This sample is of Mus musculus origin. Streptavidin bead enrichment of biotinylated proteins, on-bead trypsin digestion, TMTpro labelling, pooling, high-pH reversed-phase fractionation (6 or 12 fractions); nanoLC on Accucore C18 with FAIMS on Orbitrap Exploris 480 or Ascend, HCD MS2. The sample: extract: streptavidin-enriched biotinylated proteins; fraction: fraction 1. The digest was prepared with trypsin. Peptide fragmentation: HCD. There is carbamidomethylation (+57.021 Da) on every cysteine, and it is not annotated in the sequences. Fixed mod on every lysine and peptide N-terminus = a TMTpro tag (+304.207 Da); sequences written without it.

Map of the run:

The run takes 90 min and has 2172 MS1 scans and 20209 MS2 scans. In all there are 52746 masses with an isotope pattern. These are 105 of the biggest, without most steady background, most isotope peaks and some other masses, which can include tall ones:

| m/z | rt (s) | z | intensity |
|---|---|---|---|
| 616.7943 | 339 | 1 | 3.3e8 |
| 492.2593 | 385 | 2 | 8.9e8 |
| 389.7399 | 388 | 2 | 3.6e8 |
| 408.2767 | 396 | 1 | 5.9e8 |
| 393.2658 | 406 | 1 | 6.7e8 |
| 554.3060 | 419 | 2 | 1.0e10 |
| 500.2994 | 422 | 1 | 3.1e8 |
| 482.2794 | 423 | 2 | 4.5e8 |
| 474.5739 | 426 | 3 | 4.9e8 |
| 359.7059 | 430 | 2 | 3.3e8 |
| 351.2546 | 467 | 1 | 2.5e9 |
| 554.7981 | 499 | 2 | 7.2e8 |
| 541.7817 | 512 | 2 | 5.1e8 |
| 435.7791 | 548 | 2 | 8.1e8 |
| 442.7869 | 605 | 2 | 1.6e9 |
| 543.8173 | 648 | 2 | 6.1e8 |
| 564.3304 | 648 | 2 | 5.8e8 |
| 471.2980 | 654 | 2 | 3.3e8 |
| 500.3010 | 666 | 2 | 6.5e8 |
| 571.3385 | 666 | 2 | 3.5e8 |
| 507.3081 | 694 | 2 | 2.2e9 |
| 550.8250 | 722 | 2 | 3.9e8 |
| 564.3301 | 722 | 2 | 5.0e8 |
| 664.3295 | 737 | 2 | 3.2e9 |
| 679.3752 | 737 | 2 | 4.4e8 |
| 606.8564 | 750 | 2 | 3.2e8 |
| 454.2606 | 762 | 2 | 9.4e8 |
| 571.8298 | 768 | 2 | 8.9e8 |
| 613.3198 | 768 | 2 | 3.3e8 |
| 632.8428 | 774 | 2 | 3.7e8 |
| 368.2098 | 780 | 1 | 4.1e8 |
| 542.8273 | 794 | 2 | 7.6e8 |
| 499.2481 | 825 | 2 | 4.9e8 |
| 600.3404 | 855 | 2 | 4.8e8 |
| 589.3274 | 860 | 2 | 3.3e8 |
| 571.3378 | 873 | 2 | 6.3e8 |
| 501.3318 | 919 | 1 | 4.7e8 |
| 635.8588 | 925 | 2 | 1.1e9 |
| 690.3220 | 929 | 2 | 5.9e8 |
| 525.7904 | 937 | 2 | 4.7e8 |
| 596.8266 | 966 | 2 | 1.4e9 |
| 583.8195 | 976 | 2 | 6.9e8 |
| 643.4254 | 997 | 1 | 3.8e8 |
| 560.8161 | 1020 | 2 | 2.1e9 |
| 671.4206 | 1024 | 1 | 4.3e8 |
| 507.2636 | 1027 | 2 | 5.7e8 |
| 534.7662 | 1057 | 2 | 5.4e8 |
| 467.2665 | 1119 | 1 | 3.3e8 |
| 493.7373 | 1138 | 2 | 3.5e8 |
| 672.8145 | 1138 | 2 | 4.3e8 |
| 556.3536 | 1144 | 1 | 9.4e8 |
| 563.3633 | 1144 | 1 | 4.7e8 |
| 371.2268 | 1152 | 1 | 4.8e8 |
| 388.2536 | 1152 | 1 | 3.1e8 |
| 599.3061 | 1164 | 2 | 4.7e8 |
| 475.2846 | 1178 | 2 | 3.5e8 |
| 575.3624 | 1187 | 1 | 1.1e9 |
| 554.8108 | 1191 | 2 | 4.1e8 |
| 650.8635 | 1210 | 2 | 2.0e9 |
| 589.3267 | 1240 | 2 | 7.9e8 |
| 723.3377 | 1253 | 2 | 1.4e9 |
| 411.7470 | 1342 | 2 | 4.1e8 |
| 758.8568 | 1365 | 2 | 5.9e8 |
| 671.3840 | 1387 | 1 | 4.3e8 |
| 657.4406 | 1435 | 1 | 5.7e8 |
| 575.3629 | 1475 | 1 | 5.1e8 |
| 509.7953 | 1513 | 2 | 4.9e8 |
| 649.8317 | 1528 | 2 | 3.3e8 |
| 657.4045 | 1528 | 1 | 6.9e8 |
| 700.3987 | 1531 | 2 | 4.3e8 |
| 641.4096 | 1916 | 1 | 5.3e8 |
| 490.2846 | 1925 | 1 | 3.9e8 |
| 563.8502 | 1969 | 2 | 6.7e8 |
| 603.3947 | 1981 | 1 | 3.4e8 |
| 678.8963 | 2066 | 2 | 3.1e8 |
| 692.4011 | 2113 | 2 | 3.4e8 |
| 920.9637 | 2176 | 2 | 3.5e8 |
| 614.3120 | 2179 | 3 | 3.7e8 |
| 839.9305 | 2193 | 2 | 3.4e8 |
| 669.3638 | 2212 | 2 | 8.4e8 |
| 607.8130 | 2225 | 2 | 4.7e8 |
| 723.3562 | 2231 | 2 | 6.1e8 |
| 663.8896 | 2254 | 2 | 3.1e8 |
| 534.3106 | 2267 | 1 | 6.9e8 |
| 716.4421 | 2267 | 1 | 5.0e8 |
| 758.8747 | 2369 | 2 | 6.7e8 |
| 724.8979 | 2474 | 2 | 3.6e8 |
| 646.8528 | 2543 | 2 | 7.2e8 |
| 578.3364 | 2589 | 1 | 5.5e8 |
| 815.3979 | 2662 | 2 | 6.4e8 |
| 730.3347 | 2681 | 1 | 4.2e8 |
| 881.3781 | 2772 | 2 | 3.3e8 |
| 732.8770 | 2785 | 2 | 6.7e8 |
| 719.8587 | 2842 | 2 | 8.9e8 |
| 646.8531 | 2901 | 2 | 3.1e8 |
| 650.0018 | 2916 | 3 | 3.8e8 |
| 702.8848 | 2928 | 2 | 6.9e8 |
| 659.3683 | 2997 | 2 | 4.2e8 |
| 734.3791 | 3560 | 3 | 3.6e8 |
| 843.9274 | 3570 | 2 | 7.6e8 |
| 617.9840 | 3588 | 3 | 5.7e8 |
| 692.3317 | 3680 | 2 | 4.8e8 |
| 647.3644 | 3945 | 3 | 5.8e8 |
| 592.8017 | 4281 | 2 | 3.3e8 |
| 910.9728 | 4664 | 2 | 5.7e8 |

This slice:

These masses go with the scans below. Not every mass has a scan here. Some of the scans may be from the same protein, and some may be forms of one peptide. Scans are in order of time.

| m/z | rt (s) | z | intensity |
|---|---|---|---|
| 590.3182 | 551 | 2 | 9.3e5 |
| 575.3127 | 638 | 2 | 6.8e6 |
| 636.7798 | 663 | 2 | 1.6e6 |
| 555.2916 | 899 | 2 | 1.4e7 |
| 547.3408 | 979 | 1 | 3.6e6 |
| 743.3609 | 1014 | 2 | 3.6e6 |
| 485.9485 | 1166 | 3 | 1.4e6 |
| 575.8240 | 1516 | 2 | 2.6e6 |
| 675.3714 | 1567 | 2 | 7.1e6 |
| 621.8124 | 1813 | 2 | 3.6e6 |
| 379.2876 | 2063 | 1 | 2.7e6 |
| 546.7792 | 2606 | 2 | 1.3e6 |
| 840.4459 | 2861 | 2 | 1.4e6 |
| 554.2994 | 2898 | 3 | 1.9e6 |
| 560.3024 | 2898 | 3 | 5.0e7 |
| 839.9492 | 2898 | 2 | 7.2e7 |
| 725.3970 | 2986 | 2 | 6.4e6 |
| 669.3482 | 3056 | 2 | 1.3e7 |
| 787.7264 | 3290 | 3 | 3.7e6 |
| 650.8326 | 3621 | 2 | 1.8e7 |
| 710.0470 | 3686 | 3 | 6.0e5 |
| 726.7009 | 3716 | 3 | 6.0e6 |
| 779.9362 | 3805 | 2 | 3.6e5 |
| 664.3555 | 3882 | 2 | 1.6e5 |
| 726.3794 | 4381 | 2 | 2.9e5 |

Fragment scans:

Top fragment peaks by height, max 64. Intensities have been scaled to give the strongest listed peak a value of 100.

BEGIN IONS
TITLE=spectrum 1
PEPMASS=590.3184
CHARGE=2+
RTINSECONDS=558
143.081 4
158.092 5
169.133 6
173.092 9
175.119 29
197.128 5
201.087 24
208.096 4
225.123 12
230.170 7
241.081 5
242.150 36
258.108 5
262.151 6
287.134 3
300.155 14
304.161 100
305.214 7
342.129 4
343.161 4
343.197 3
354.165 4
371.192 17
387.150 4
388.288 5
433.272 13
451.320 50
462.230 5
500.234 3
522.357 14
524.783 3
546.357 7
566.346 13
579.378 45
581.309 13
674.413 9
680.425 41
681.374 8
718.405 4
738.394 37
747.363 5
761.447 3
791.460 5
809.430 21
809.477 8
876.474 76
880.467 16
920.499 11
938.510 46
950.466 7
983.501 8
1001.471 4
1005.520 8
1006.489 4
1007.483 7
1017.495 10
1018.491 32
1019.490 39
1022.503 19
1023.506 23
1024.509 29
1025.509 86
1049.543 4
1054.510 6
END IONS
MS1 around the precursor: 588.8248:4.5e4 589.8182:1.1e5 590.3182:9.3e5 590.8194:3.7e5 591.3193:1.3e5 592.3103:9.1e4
Fragment annotation:
175.119: y1
304.161: y2
747.363: y6
433.272: b1
546.357: b2
674.413: b3
761.447: b4
876.474: b5
1005.520: b6
158.092: y1-NH3
287.134: y2-NH3
581.309: parent-H2O^2
305.214: intact tag
Peptide call: QLQSDER
Certainty: very strong
Alternative assignments: none found
Protein: DnaJ homolog subfamily C member 5 (Dnajc5, P60904)

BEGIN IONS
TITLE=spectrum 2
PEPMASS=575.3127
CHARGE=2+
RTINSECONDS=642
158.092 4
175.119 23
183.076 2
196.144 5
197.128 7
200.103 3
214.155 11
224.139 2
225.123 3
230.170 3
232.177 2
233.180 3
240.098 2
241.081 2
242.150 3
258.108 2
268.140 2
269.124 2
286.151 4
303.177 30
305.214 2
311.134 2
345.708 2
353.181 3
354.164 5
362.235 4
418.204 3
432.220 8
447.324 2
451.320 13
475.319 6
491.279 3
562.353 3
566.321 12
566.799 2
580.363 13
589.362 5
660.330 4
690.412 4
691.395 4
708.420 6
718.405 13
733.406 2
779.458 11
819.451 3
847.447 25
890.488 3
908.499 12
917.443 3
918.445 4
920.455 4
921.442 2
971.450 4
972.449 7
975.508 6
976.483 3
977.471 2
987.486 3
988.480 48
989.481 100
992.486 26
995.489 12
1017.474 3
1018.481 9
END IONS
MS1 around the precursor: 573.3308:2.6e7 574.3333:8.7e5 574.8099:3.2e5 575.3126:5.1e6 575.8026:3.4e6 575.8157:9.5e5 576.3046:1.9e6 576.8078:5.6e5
Fragment annotation:
175.119: y1
303.177: y2
432.220: y3
362.235: b1
475.319: b2
589.362: b3
718.405: b4
847.447: b5
975.508: b6
158.092: y1-NH3
286.151: y2-NH3
447.324: a2
690.412: a4
819.451: a5
566.799: parent-NH3^2
305.214: intact tag
Peptide call: GLNEEQR
Certainty: very strong
Alternative assignments: none found
Protein: Importin-7 (Ipo7, Q9EPL8) (or a close relative)

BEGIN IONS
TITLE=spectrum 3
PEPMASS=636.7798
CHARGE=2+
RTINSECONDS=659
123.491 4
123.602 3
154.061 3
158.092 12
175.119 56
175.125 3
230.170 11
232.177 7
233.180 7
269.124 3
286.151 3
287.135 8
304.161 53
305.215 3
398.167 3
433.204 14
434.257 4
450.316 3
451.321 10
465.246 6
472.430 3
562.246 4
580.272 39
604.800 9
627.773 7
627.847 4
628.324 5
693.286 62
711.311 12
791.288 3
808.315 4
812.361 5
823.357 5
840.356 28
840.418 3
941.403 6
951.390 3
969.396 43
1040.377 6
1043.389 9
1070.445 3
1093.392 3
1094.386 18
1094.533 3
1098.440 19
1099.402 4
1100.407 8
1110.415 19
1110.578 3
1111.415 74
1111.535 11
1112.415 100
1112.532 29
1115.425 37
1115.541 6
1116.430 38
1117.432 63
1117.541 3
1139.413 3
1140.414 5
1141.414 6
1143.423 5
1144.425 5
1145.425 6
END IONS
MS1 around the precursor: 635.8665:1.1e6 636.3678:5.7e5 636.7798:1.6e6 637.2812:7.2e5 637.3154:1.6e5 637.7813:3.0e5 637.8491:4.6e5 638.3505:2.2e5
Fragment annotation:
175.119: y1
304.161: y2
433.204: y3
562.246: y4
693.286: y5
808.315: y6
465.246: b1
580.272: b2
711.311: b3
840.356: b4
969.396: b5
1098.440: b6
158.092: y1-NH3
286.151: y2-H2O
287.135: y2-NH3
791.288: y6-NH3
951.390: b5-H2O
812.361: a4
941.403: a5
1070.445: a6
627.773: parent-H2O^2
305.215: intact tag
Peptide call: CDMEEER
Certainty: very strong
Alternative assignments: none found
Protein: Ras-related protein Rab-3B (Rab3b, Q9CZT8)

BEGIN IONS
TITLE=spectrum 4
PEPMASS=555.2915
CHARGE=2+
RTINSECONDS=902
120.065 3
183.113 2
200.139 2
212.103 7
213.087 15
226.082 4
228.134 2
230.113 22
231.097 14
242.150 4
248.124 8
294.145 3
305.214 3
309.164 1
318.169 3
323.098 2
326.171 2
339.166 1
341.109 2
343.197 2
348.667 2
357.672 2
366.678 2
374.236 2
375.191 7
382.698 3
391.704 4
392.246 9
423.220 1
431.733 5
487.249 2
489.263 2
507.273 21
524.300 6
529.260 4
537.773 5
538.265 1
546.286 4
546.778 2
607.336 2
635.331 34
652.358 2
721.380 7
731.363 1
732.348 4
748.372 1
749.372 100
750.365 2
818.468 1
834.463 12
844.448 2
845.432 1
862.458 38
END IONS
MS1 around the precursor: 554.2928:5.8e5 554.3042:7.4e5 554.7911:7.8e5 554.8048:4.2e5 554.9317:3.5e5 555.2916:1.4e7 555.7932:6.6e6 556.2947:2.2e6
Fragment annotation:
120.065: y1
248.124: y2
392.246: b1
507.273: b2
635.331: b3
749.372: b4
862.458: b5
230.113: y2-H2O
231.097: y2-NH3
343.197: y3-H2O
489.263: b2-H2O
731.363: b4-H2O
732.348: b4-NH3
844.448: b5-H2O
845.432: b5-NH3
607.336: a3
721.380: a4
834.463: a5
546.286: parent-H2O^2
546.778: parent-NH3^2
200.139: internal NL-CO
228.134: internal NL
242.150: internal LQ
305.214: intact tag
Peptide call: SDQNLQT
Certainty: very strong
Alternative assignments: none found
Protein: Importin-7 (Ipo7, Q9EPL8)

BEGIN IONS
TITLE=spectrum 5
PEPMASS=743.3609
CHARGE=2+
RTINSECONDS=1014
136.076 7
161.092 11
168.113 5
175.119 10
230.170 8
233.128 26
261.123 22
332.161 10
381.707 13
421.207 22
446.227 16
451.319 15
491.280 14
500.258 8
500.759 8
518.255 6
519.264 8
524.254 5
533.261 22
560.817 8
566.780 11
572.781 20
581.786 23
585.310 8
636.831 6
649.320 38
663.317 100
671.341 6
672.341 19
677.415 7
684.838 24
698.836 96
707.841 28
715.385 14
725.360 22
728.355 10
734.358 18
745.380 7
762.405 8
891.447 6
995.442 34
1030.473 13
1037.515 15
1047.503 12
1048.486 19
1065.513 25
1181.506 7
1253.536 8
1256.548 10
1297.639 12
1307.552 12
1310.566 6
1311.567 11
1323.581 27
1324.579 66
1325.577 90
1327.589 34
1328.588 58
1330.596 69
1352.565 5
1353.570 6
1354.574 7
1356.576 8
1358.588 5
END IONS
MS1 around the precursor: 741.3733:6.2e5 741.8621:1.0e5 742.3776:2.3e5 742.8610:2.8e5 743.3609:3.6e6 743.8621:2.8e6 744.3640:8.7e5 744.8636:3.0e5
Fragment annotation:
161.092: y2
421.207: y4
995.442: y9
491.280: b2
762.405: b4
891.447: b5
446.227: b5^2
1065.513: b7
533.261: b7^2
581.786: b8^2
663.317: b9^2
698.836: b10^2
745.380: b4-NH3
1047.503: b7-H2O
1048.486: b7-NH3
524.254: b7-H2O^2
572.781: b8-H2O^2
1037.515: a7
734.358: parent-H2O^2
332.161: internal PYA
136.076: imm Y
Peptide call: ADRDESSPYAA
Certainty: very strong
Alternative assignments: none found
Protein: Small ribosomal subunit protein uS11 (Rps14, P62264)

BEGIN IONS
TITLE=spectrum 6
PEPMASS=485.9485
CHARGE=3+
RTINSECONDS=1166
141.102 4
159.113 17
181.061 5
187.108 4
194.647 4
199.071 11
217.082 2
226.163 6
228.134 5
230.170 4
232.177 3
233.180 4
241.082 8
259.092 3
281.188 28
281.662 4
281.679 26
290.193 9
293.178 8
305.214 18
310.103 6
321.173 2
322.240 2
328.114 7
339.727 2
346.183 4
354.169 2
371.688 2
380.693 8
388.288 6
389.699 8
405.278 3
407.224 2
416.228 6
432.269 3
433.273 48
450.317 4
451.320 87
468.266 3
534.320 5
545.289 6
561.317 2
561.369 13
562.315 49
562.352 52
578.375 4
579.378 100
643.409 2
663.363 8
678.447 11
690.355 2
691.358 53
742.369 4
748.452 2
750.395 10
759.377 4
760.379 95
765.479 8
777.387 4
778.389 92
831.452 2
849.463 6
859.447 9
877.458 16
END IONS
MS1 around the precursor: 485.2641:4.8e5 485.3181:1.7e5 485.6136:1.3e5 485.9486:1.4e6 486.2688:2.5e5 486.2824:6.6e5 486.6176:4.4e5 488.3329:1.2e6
Fragment annotation:
451.320: y1
226.163: y1^2
579.378: y2
290.193: y2^2
678.447: y3
339.727: y3^2
765.479: y4
433.273: b1
562.315: b2
691.358: b3
778.389: b4
877.458: b5
561.369: y2-H2O
562.352: y2-NH3
281.679: y2-NH3^2
748.452: y4-NH3
545.289: b2-NH3
760.379: b4-H2O
859.447: b5-H2O
405.278: a1
534.320: a2
663.363: a3
750.395: a4
849.463: a5
159.113: internal SV-CO
187.108: internal SV
199.071: internal ES-H2O
217.082: internal ES
228.134: internal VQ
241.082: internal EE-H2O
259.092: internal EE
305.214: intact tag
Peptide call: QEESVQK
Certainty: very strong
Alternative assignments: none found
Protein: ATPase family AAA domain-containing protein 3A (Atad3a, Q925I1)

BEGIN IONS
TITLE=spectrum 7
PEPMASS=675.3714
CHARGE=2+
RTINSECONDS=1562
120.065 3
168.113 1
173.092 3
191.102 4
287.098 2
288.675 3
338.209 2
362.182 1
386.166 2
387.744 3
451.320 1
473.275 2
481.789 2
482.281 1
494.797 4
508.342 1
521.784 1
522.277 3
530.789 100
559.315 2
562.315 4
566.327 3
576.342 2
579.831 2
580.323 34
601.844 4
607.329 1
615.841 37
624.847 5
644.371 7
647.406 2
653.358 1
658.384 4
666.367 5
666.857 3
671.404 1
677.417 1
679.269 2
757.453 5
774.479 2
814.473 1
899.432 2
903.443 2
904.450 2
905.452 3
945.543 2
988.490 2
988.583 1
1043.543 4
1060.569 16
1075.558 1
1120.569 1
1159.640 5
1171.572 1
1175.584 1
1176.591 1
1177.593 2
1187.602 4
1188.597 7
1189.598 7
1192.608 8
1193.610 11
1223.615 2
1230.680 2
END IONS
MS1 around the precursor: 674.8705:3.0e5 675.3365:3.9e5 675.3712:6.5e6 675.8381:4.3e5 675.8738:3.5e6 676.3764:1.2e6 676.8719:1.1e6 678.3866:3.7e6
Fragment annotation:
120.065: y1
191.102: y2
576.342: b2
774.479: b4
945.543: b6
473.275: b6^2
1060.569: b7
530.789: b7^2
1159.640: b8
580.323: b8^2
1230.680: b9
615.841: b9^2
173.092: y2-H2O
559.315: b2-NH3
658.384: b3-NH3
757.453: b4-NH3
814.473: b5-NH3
1043.543: b7-NH3
521.784: b7-H2O^2
522.277: b7-NH3^2
607.329: b9-NH3^2
666.367: parent-H2O^2
666.857: parent-NH3^2
287.098: internal GND
386.166: internal VGND
Peptide call: RDVVGNDVAT
Certainty: very strong
Alternative assignments: none found
Protein: Actin-binding protein WASF2 (Wasf2, Q8BH43)

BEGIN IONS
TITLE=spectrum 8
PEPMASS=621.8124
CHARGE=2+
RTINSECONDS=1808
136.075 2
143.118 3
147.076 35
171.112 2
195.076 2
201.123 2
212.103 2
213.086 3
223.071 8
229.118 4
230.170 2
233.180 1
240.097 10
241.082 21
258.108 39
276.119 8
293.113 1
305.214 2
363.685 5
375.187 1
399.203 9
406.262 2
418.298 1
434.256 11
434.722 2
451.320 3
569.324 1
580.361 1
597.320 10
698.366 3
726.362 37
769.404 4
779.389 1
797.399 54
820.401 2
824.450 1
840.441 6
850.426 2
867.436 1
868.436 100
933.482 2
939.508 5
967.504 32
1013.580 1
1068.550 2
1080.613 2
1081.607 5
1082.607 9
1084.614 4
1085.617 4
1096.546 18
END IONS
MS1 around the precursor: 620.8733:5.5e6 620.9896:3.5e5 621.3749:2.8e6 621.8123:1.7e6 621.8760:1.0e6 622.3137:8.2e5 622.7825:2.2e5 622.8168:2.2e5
Fragment annotation:
147.076: y1
276.119: y2
375.187: y3
434.256: b1
597.320: b2
726.362: b3
797.399: b4
868.436: b5
967.504: b6
1096.546: b7
258.108: y2-H2O
779.389: b4-H2O
850.426: b5-H2O
406.262: a1
569.324: a2
698.366: a3
769.404: a4
840.441: a5
939.508: a6
1068.550: a7
143.118: internal AV-CO
171.112: internal AV
201.123: internal VE-CO
229.118: internal VE
293.113: internal YE
136.075: imm Y
305.214: intact tag
Peptide call: EYEAAVEQ
Certainty: very strong
Alternative assignments: none found
Protein: ATPase family AAA domain-containing protein 3A (Atad3a, Q925I1)

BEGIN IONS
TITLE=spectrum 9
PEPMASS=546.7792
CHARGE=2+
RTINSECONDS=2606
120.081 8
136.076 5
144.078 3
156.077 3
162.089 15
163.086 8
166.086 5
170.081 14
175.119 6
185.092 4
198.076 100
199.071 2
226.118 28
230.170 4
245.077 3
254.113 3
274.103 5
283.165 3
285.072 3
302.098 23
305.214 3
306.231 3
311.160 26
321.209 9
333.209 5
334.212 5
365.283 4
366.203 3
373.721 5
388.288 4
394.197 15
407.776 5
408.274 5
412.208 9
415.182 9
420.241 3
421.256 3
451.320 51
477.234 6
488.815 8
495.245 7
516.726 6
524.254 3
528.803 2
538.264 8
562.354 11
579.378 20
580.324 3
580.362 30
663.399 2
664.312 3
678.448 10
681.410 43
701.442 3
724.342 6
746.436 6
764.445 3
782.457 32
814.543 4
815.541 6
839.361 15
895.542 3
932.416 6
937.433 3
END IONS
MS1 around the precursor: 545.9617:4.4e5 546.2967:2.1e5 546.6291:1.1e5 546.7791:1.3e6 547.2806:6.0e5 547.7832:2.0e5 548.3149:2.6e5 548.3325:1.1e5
Fragment annotation: no ion series assigned
Peptide call: not identified

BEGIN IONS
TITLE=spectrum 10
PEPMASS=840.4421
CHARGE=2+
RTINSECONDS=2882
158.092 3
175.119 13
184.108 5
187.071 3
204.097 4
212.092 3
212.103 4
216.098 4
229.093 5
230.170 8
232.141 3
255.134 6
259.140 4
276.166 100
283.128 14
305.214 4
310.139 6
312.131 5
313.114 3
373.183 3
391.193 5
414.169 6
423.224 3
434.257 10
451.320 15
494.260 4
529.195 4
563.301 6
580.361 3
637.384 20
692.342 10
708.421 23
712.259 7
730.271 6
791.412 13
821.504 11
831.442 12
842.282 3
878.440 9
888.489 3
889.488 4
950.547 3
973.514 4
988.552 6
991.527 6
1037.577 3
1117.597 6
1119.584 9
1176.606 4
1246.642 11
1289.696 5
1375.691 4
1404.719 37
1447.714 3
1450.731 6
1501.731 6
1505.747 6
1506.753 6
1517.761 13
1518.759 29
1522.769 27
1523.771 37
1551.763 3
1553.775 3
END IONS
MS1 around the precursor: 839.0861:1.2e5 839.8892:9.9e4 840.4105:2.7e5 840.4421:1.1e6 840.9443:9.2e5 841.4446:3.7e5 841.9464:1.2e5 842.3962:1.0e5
Fragment annotation:
175.119: y1
276.166: y2
391.193: y3
434.257: b1
563.301: b2
692.342: b3
791.412: b4
878.440: b5
991.527: b6
1119.584: b7
1176.606: b8
1289.696: b9
1404.719: b10
158.092: y1-NH3
259.140: y2-NH3
373.183: y3-H2O
973.514: b6-H2O
831.442: parent-H2O^2
305.214: intact tag
Peptide call: EEEVSLQGIN[Deamidated]TR
Certainty: very strong
Alternative assignments: none found
Protein: Actin-binding protein WASF2 (Wasf2, Q8BH43)

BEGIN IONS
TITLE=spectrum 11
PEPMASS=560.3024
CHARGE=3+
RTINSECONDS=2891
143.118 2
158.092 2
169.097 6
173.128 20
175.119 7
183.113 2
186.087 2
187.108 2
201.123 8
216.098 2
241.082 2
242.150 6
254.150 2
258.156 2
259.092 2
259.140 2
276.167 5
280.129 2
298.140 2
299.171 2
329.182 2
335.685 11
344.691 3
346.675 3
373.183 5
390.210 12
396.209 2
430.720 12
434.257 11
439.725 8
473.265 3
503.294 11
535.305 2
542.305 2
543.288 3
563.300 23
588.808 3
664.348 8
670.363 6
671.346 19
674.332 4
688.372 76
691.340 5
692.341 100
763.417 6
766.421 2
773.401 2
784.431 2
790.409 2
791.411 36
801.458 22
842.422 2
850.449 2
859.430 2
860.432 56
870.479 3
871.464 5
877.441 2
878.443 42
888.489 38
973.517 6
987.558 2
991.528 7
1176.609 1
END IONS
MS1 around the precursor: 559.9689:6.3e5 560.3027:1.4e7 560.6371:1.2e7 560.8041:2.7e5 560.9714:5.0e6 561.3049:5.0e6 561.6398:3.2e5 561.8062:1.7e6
Against scan 10, the neutral mass is about 0.98 Da lighter. Recurring here: that scan's b2, b3, b4, b5, b6, b8, y1 and y2. Shifted by that mass: that scan's y3 to 390.210.
Fragment annotation:
175.119: y1
276.167: y2
390.210: y3
503.294: y4
688.372: y6
344.691: y6^2
801.458: y7
888.489: y8
987.558: y9
434.257: b1
563.300: b2
692.341: b3
791.411: b4
878.443: b5
991.528: b6
1176.609: b8
158.092: y1-NH3
258.156: y2-H2O
259.140: y2-NH3
373.183: y3-NH3
542.305: y5-H2O
543.288: y5-NH3
670.363: y6-H2O
671.346: y6-NH3
335.685: y6-H2O^2
784.431: y7-NH3
870.479: y8-H2O
871.464: y8-NH3
674.332: b3-H2O
773.401: b4-H2O
860.432: b5-H2O
973.517: b6-H2O
535.305: a2
664.348: a3
763.417: a4
850.449: a5
169.097: internal VS-H2O
173.128: internal SL-CO
183.113: internal SL-H2O
186.087: internal QG
187.108: internal VS
201.123: internal SL
216.098: internal NT
241.082: internal EE-H2O
242.150: internal LQ
259.092: internal EE
299.171: internal LQG
329.182: internal SLQ
Peptide call: EEEVSLQGINTR
Certainty: very strong
Alternative assignments: none found
Protein: Actin-binding protein WASF2 (Wasf2, Q8BH43)

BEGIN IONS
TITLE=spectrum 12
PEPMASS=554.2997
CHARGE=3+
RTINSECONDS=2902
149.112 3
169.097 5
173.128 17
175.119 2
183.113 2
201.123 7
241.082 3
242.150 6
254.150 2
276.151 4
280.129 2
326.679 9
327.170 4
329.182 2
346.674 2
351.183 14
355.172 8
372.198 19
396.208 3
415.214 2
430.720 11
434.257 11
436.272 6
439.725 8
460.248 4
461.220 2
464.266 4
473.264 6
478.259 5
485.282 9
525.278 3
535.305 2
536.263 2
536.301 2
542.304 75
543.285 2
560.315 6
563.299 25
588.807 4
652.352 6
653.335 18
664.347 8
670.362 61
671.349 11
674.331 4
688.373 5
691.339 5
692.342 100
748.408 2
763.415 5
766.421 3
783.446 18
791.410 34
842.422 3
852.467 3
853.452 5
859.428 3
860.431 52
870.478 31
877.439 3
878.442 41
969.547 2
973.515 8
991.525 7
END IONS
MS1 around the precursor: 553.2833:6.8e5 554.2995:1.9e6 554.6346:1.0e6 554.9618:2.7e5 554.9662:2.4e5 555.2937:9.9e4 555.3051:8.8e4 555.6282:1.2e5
Relative to scan 11, the neutral mass is about 18.01 Da lighter. Recurring here: that scan's b1, b2, b3, b4, b5, b6 and y1. Shifted by that mass: that scan's y3 to 372.198, y4 to 485.282, y6 to 670.362, y7 to 783.446, y8 to 870.478.
Fragment annotation:
175.119: y1
372.198: y3
485.282: y4
542.304: y5
670.362: y6
783.446: y7
870.478: y8
969.547: y9
434.257: b1
563.299: b2
692.342: b3
791.410: b4
878.442: b5
991.525: b6
355.172: y3-NH3
525.278: y5-NH3
652.352: y6-H2O
653.335: y6-NH3
326.679: y6-H2O^2
327.170: y6-NH3^2
766.421: y7-NH3
852.467: y8-H2O
853.452: y8-NH3
674.331: b3-H2O
860.431: b5-H2O
973.515: b6-H2O
535.305: a2
664.347: a3
763.415: a4
173.128: internal SL-CO
183.113: internal SL-H2O
201.123: internal SL
242.150: internal LQ
329.182: internal SLQ
Peptide call: EEEVSLQGINT[Dehydrated]R
Certainty: strong
Alternative assignments: none found
Protein: Actin-binding protein WASF2 (Wasf2, Q8BH43)

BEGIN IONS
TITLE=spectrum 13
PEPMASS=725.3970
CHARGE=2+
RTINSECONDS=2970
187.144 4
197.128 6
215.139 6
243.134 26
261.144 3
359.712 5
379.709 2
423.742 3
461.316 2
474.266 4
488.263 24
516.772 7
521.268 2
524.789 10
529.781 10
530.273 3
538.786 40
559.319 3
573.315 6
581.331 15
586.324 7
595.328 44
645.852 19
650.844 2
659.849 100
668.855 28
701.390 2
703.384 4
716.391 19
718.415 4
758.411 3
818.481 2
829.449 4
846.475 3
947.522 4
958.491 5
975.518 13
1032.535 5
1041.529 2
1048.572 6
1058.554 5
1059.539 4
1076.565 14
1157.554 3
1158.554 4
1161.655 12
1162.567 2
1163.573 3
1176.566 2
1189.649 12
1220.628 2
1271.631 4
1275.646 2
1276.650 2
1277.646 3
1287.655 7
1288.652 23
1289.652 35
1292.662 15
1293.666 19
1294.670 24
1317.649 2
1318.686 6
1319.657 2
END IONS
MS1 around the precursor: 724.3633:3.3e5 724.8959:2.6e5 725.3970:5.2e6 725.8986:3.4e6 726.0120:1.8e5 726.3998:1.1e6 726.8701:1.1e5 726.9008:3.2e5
Fragment annotation:
261.144: y2
461.316: b1
718.415: b3
846.475: b5
423.742: b5^2
975.518: b6
488.263: b6^2
1076.565: b7
538.786: b7^2
1189.649: b8
595.328: b8^2
1318.686: b9
659.849: b9^2
243.134: y2-H2O
701.390: b3-NH3
758.411: b4-NH3
829.449: b5-NH3
958.491: b6-NH3
1058.554: b7-H2O
1059.539: b7-NH3
529.781: b7-H2O^2
530.273: b7-NH3^2
586.324: b8-H2O^2
650.844: b9-H2O^2
818.481: a5
947.522: a6
1048.572: a7
1161.655: a8
716.391: parent-H2O^2
187.144: internal TL-CO
197.128: internal TL-H2O
215.139: internal TL
Peptide call: RQEGAETLEL
Certainty: very strong
Alternative assignments: none found
Protein: Vesicular glutamate transporter 1 (Slc17a7, Q3TXX4)

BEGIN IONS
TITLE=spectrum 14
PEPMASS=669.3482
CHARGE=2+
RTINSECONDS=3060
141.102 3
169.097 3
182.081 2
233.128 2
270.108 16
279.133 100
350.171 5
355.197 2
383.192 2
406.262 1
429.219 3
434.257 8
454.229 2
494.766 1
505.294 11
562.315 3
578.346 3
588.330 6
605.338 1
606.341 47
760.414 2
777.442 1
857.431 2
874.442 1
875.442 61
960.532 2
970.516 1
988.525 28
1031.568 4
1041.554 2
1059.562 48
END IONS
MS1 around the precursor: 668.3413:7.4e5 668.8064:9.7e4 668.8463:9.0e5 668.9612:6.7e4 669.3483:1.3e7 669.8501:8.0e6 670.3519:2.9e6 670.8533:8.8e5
Fragment annotation:
182.081: y1
279.133: y2
350.171: y3
434.257: b1
505.294: b2
606.341: b3
760.414: b5
875.442: b6
988.525: b7
1059.562: b8
588.330: b3-H2O
857.431: b6-H2O
970.516: b7-H2O
1041.554: b8-H2O
406.262: a1
578.346: a3
960.532: a7
1031.568: a8
141.102: internal AP-CO
169.097: internal AP
270.108: internal PGD
383.192: internal PGDI
454.229: internal PGDIA
Peptide call: EATPGDIAPY
Certainty: very strong
Alternative assignments: none found
Protein: Importin-7 (Ipo7, Q9EPL8)

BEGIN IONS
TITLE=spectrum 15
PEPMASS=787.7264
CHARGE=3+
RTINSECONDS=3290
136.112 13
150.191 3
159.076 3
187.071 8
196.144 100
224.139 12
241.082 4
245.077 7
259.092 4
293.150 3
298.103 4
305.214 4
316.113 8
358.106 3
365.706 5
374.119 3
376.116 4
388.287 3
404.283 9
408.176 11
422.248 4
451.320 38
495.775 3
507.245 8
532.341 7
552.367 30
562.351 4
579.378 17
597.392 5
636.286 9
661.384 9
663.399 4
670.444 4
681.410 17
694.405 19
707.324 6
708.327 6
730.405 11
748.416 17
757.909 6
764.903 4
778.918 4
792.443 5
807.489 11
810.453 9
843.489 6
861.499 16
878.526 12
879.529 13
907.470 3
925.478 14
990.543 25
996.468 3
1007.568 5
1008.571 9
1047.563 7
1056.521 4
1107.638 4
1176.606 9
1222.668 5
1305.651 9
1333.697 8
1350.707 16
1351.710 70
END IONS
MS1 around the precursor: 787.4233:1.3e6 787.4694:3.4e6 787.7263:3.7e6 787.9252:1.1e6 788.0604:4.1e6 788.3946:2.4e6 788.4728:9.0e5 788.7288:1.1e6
Fragment annotation:
451.320: y1
552.367: y2
681.410: y3
810.453: y4
925.478: y5
1056.521: y6
404.283: b1
532.341: b2
661.384: b3
748.416: b4
861.499: b5
990.543: b6
1047.563: b7
1176.606: b8
1305.651: b9
663.399: y3-H2O
792.443: y4-H2O
907.470: y5-H2O
730.405: b4-H2O
843.489: b5-H2O
298.103: internal EGE-H2O
316.113: internal EGE
358.106: internal EMD-H2O
374.119: internal DEE
376.116: internal EMD
305.214: intact tag
Peptide call: VQESLEGEEMDEETK
Certainty: very strong
Alternative assignments: none found
Protein: Zinc finger FYVE domain-containing protein 1 (Zfyve1, Q810J8)

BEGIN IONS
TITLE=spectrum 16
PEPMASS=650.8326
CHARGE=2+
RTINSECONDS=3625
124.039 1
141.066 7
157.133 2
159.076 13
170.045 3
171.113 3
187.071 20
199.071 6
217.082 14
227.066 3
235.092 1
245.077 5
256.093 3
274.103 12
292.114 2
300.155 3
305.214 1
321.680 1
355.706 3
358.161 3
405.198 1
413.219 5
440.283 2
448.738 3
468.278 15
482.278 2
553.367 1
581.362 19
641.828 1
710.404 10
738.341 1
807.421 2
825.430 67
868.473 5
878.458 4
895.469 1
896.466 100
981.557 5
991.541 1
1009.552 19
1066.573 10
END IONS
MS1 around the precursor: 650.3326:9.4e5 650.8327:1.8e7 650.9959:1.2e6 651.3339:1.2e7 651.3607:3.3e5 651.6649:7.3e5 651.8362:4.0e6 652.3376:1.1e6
Fragment annotation:
235.092: y2
292.114: y3
405.198: y4
468.278: b1
581.362: b2
710.404: b3
825.430: b4
896.466: b5
1009.552: b6
1066.573: b7
217.082: y2-H2O
274.103: y3-H2O
807.421: b4-H2O
878.458: b5-H2O
991.541: b6-H2O
440.283: a1
553.367: a2
868.473: a5
981.557: a6
641.828: parent-H2O^2
159.076: internal DA-CO
171.113: internal IG
187.071: internal DA
227.066: internal ED-H2O
245.077: internal ED
300.155: internal DAI
358.161: internal IED
305.214: intact tag
Peptide call: YIEDAIGES
Certainty: very strong
Alternative assignments: none found
Protein: Vesicular glutamate transporter 1 (Slc17a7, Q3TXX4)

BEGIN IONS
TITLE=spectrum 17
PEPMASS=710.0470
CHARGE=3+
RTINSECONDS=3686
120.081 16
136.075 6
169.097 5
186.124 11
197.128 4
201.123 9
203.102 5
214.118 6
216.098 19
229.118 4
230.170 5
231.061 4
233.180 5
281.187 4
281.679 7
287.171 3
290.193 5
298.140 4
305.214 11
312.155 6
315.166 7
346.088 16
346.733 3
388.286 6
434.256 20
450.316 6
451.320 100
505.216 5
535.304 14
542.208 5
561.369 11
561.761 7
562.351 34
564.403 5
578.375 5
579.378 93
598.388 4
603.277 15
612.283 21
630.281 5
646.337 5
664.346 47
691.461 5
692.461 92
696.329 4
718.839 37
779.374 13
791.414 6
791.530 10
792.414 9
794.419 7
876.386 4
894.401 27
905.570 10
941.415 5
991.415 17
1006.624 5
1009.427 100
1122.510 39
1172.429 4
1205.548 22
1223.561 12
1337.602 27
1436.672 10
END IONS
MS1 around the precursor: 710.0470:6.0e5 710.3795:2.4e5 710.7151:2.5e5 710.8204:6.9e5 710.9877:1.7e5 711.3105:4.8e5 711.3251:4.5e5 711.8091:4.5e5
Fragment annotation:
451.320: y1
579.378: y2
290.193: y2^2
692.461: y3
346.733: y3^2
791.530: y4
905.570: y5
1006.624: y6
434.256: b1
535.304: b2
664.346: b3
779.374: b4
894.401: b5
1009.427: b6
1122.510: b7
1223.561: b8
1337.602: b9
1436.672: b10
561.369: y2-H2O
562.351: y2-NH3
281.679: y2-NH3^2
646.337: b3-H2O
876.386: b5-H2O
991.415: b6-H2O
1205.548: b8-H2O
186.124: internal NV-CO
201.123: internal DL-CO
214.118: internal NV
216.098: internal TN
229.118: internal DL
231.061: internal N[Deamidated]D
315.166: internal TNV
346.088: internal N[Deamidated]DD
305.214: intact tag
Peptide call: ETEN[Deamidated]DDLTNVIQK
Certainty: very strong
Alternative assignments: none found
Protein: Importin-7 (Ipo7, Q9EPL8)

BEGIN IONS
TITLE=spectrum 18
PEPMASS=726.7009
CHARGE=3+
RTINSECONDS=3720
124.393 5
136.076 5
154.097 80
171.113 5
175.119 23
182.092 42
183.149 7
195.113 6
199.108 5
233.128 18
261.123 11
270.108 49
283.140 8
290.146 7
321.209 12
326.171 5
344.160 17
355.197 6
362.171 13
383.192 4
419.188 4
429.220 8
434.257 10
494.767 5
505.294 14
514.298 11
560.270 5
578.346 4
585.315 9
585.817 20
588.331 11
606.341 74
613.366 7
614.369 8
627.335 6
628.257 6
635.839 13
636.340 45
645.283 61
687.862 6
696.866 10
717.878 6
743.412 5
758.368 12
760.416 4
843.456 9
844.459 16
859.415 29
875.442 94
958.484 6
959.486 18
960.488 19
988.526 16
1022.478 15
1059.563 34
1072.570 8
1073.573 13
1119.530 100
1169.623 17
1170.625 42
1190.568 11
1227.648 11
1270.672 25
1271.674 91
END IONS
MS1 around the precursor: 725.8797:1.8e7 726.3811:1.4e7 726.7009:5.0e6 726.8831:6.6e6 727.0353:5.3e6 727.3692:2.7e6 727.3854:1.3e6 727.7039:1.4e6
Relative to scan 14, this peptide measures about 840.40 Da heavier. The peaks in common include that scan's b1, b2, b3, b5, b6, b7 and b8. Shifted by that mass: scan 14's y1 to 1022.478 (y8 here), y2 to 1119.530 (y9 here), y3 to 1190.568 (y10 here).
Fragment annotation:
175.119: y1
290.146: y2
419.188: y3
645.283: y5
758.368: y6
859.415: y7
1022.478: y8
1119.530: y9
560.270: y9^2
1190.568: y10
434.257: b1
505.294: b2
606.341: b3
760.416: b5
875.442: b6
988.526: b7
1059.563: b8
628.257: y5-NH3
588.331: b3-H2O
578.346: a3
171.113: internal TP-CO
199.108: internal TP
233.128: internal PY-CO
261.123: internal PY
270.108: internal PGD
344.160: internal PYT-H2O
362.171: internal PYT
383.192: internal PGDI
136.076: imm Y
Peptide call: EATPGDIAPYTIPEEDR
Certainty: very strong
Alternative assignments: none found
Protein: Importin-7 (Ipo7, Q9EPL8)

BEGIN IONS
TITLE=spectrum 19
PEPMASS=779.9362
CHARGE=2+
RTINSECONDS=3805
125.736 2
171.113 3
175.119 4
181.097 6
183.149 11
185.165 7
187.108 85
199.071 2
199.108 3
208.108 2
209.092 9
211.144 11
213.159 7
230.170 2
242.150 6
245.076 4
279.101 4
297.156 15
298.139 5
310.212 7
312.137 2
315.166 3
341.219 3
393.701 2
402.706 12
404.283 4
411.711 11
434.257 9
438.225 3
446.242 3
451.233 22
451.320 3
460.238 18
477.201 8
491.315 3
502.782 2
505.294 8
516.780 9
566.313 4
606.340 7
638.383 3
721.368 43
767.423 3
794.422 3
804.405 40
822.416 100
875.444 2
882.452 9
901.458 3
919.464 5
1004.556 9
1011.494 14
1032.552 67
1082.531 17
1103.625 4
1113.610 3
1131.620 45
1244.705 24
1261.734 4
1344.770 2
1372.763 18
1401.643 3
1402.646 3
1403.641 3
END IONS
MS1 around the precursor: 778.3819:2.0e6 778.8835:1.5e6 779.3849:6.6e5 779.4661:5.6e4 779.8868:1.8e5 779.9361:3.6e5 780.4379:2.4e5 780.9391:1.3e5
Fragment annotation:
187.108: y2
315.166: y3
434.257: b1
505.294: b2
606.340: b3
721.368: b4
822.416: b5
919.464: b6
1032.552: b7
1131.620: b8
1244.705: b9
1372.763: b10
297.156: y3-H2O
298.139: y3-NH3
804.405: b5-H2O
901.458: b6-H2O
1113.610: b8-H2O
794.422: a5
1004.556: a7
1103.625: a8
1344.770: a10
171.113: internal TP-CO
181.097: internal TP-H2O
183.149: internal PI-CO
185.165: internal IV-CO
199.108: internal TP
211.144: internal PI
213.159: internal IV
242.150: internal IQ
310.212: internal PIV
341.219: internal VIQ
Peptide call: EATDTPIVIQPA
Certainty: very strong
Alternative assignments: none found
Protein: DnaJ homolog subfamily C member 5 (Dnajc5, P60904)

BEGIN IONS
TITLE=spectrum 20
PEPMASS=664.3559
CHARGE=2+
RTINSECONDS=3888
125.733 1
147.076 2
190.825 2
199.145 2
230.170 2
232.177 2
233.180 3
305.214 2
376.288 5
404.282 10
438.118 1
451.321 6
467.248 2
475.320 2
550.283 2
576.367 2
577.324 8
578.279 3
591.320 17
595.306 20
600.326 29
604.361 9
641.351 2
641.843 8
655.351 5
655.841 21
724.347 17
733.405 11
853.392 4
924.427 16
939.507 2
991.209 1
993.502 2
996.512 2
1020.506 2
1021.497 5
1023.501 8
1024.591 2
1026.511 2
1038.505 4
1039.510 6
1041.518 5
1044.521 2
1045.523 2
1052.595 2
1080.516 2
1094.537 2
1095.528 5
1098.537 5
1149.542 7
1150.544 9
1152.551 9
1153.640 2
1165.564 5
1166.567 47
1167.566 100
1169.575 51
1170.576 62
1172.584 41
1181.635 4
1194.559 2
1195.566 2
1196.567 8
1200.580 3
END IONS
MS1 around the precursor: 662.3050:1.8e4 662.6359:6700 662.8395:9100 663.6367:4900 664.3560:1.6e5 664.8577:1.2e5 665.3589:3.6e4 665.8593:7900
Fragment annotation: no ion series assigned
Peptide call: unassigned

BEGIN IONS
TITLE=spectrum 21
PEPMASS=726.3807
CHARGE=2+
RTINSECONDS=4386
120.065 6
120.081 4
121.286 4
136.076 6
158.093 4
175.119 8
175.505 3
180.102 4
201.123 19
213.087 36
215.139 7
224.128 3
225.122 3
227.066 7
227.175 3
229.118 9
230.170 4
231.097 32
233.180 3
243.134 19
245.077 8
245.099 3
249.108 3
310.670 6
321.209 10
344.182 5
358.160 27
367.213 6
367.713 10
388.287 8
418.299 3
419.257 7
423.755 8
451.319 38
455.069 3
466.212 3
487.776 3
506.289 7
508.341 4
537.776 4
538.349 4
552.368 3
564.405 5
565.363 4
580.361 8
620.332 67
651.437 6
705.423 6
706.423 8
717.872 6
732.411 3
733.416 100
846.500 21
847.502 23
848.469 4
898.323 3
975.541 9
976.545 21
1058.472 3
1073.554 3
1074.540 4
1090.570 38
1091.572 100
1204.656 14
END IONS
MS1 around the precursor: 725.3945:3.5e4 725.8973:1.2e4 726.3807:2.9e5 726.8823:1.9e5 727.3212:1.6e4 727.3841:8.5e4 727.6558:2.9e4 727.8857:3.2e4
Fragment annotation:
120.065: y1
249.108: y2
419.257: b1
506.289: b2
620.332: b3
733.416: b4
846.500: b5
975.541: b6
1090.570: b7
231.097: y2-H2O
344.182: y3-H2O
705.423: a4
717.872: parent-NH3^2
358.160: internal LED
847.502: b5 13C
Peptide call: NSNILEDLET
Certainty: very strong
Alternative assignments: none found
Protein: Coatomer subunit delta (Arcn1, Q5XJY5)

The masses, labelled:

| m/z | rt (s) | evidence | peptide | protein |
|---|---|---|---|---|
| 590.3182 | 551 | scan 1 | QLQSDER | Dnajc5 |
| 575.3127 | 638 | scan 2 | GLNEEQR | Ipo7 (or a close relative) |
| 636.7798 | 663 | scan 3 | CDMEEER | Rab3b |
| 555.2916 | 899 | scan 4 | SDQNLQT | Ipo7 |
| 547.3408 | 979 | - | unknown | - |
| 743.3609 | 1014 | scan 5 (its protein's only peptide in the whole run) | ADRDESSPYAA | Rps14 (rests on one peptide) |
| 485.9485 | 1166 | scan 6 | QEESVQK | Atad3a |
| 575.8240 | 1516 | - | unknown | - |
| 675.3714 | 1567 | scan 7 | RDVVGNDVAT | Wasf2 |
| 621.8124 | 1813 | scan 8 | EYEAAVEQ | Atad3a |
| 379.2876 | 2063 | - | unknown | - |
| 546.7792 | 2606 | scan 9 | unknown | - |
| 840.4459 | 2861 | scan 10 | EEEVSLQGIN[Deamidated]TR | Wasf2 |
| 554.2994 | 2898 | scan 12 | EEEVSLQGINT[Dehydrated]R | Wasf2 |
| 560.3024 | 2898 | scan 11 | EEEVSLQGINTR | Wasf2 |
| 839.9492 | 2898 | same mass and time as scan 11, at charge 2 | EEEVSLQGINTR | Wasf2 |
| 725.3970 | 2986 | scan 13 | RQEGAETLEL | Slc17a7 |
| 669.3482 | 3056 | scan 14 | EATPGDIAPY | Ipo7 |
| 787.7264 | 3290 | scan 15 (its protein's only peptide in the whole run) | VQESLEGEEMDEETK | Zfyve1 (rests on one peptide) |
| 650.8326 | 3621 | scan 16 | YIEDAIGES | Slc17a7 |
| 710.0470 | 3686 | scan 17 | ETEN[Deamidated]DDLTNVIQK | Ipo7 |
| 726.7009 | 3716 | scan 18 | EATPGDIAPYTIPEEDR | Ipo7 |
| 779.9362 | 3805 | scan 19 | EATDTPIVIQPA | Dnajc5 |
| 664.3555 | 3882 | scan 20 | unknown | - |
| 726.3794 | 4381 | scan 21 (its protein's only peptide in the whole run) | NSNILEDLET | Arcn1 (rests on one peptide) |

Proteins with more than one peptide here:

- Scans 1 and 19: 2 peptides of DnaJ homolog subfamily C member 5 (Dnajc5, P60904). These scans cover residues 158-176 of its 198 residues.
- Scans 2, 4, 14, 17 and 18: 5 peptides of Importin-7 (Ipo7, Q9EPL8). These scans cover residues 72-88, 490-496, 552-564 and 983-989 of its 1038 residues. 1 of the peptides could also come from a close relative.
- Scans 6 and 8: 2 peptides of ATPase family AAA domain-containing protein 3A (Atad3a, Q925I1). These scans cover residues 94-101 and 158-164 of its 591 residues.
- Scans 7, 10, 11 and 12: 2 peptides of Actin-binding protein WASF2 (Wasf2, Q8BH43). These scans cover residues 86-97 and 461-470 of its 497 residues.
- Scans 13 and 16: 2 peptides of Vesicular glutamate transporter 1 (Slc17a7, Q3TXX4). These scans cover residues 26-35 and 273-281 of its 560 residues.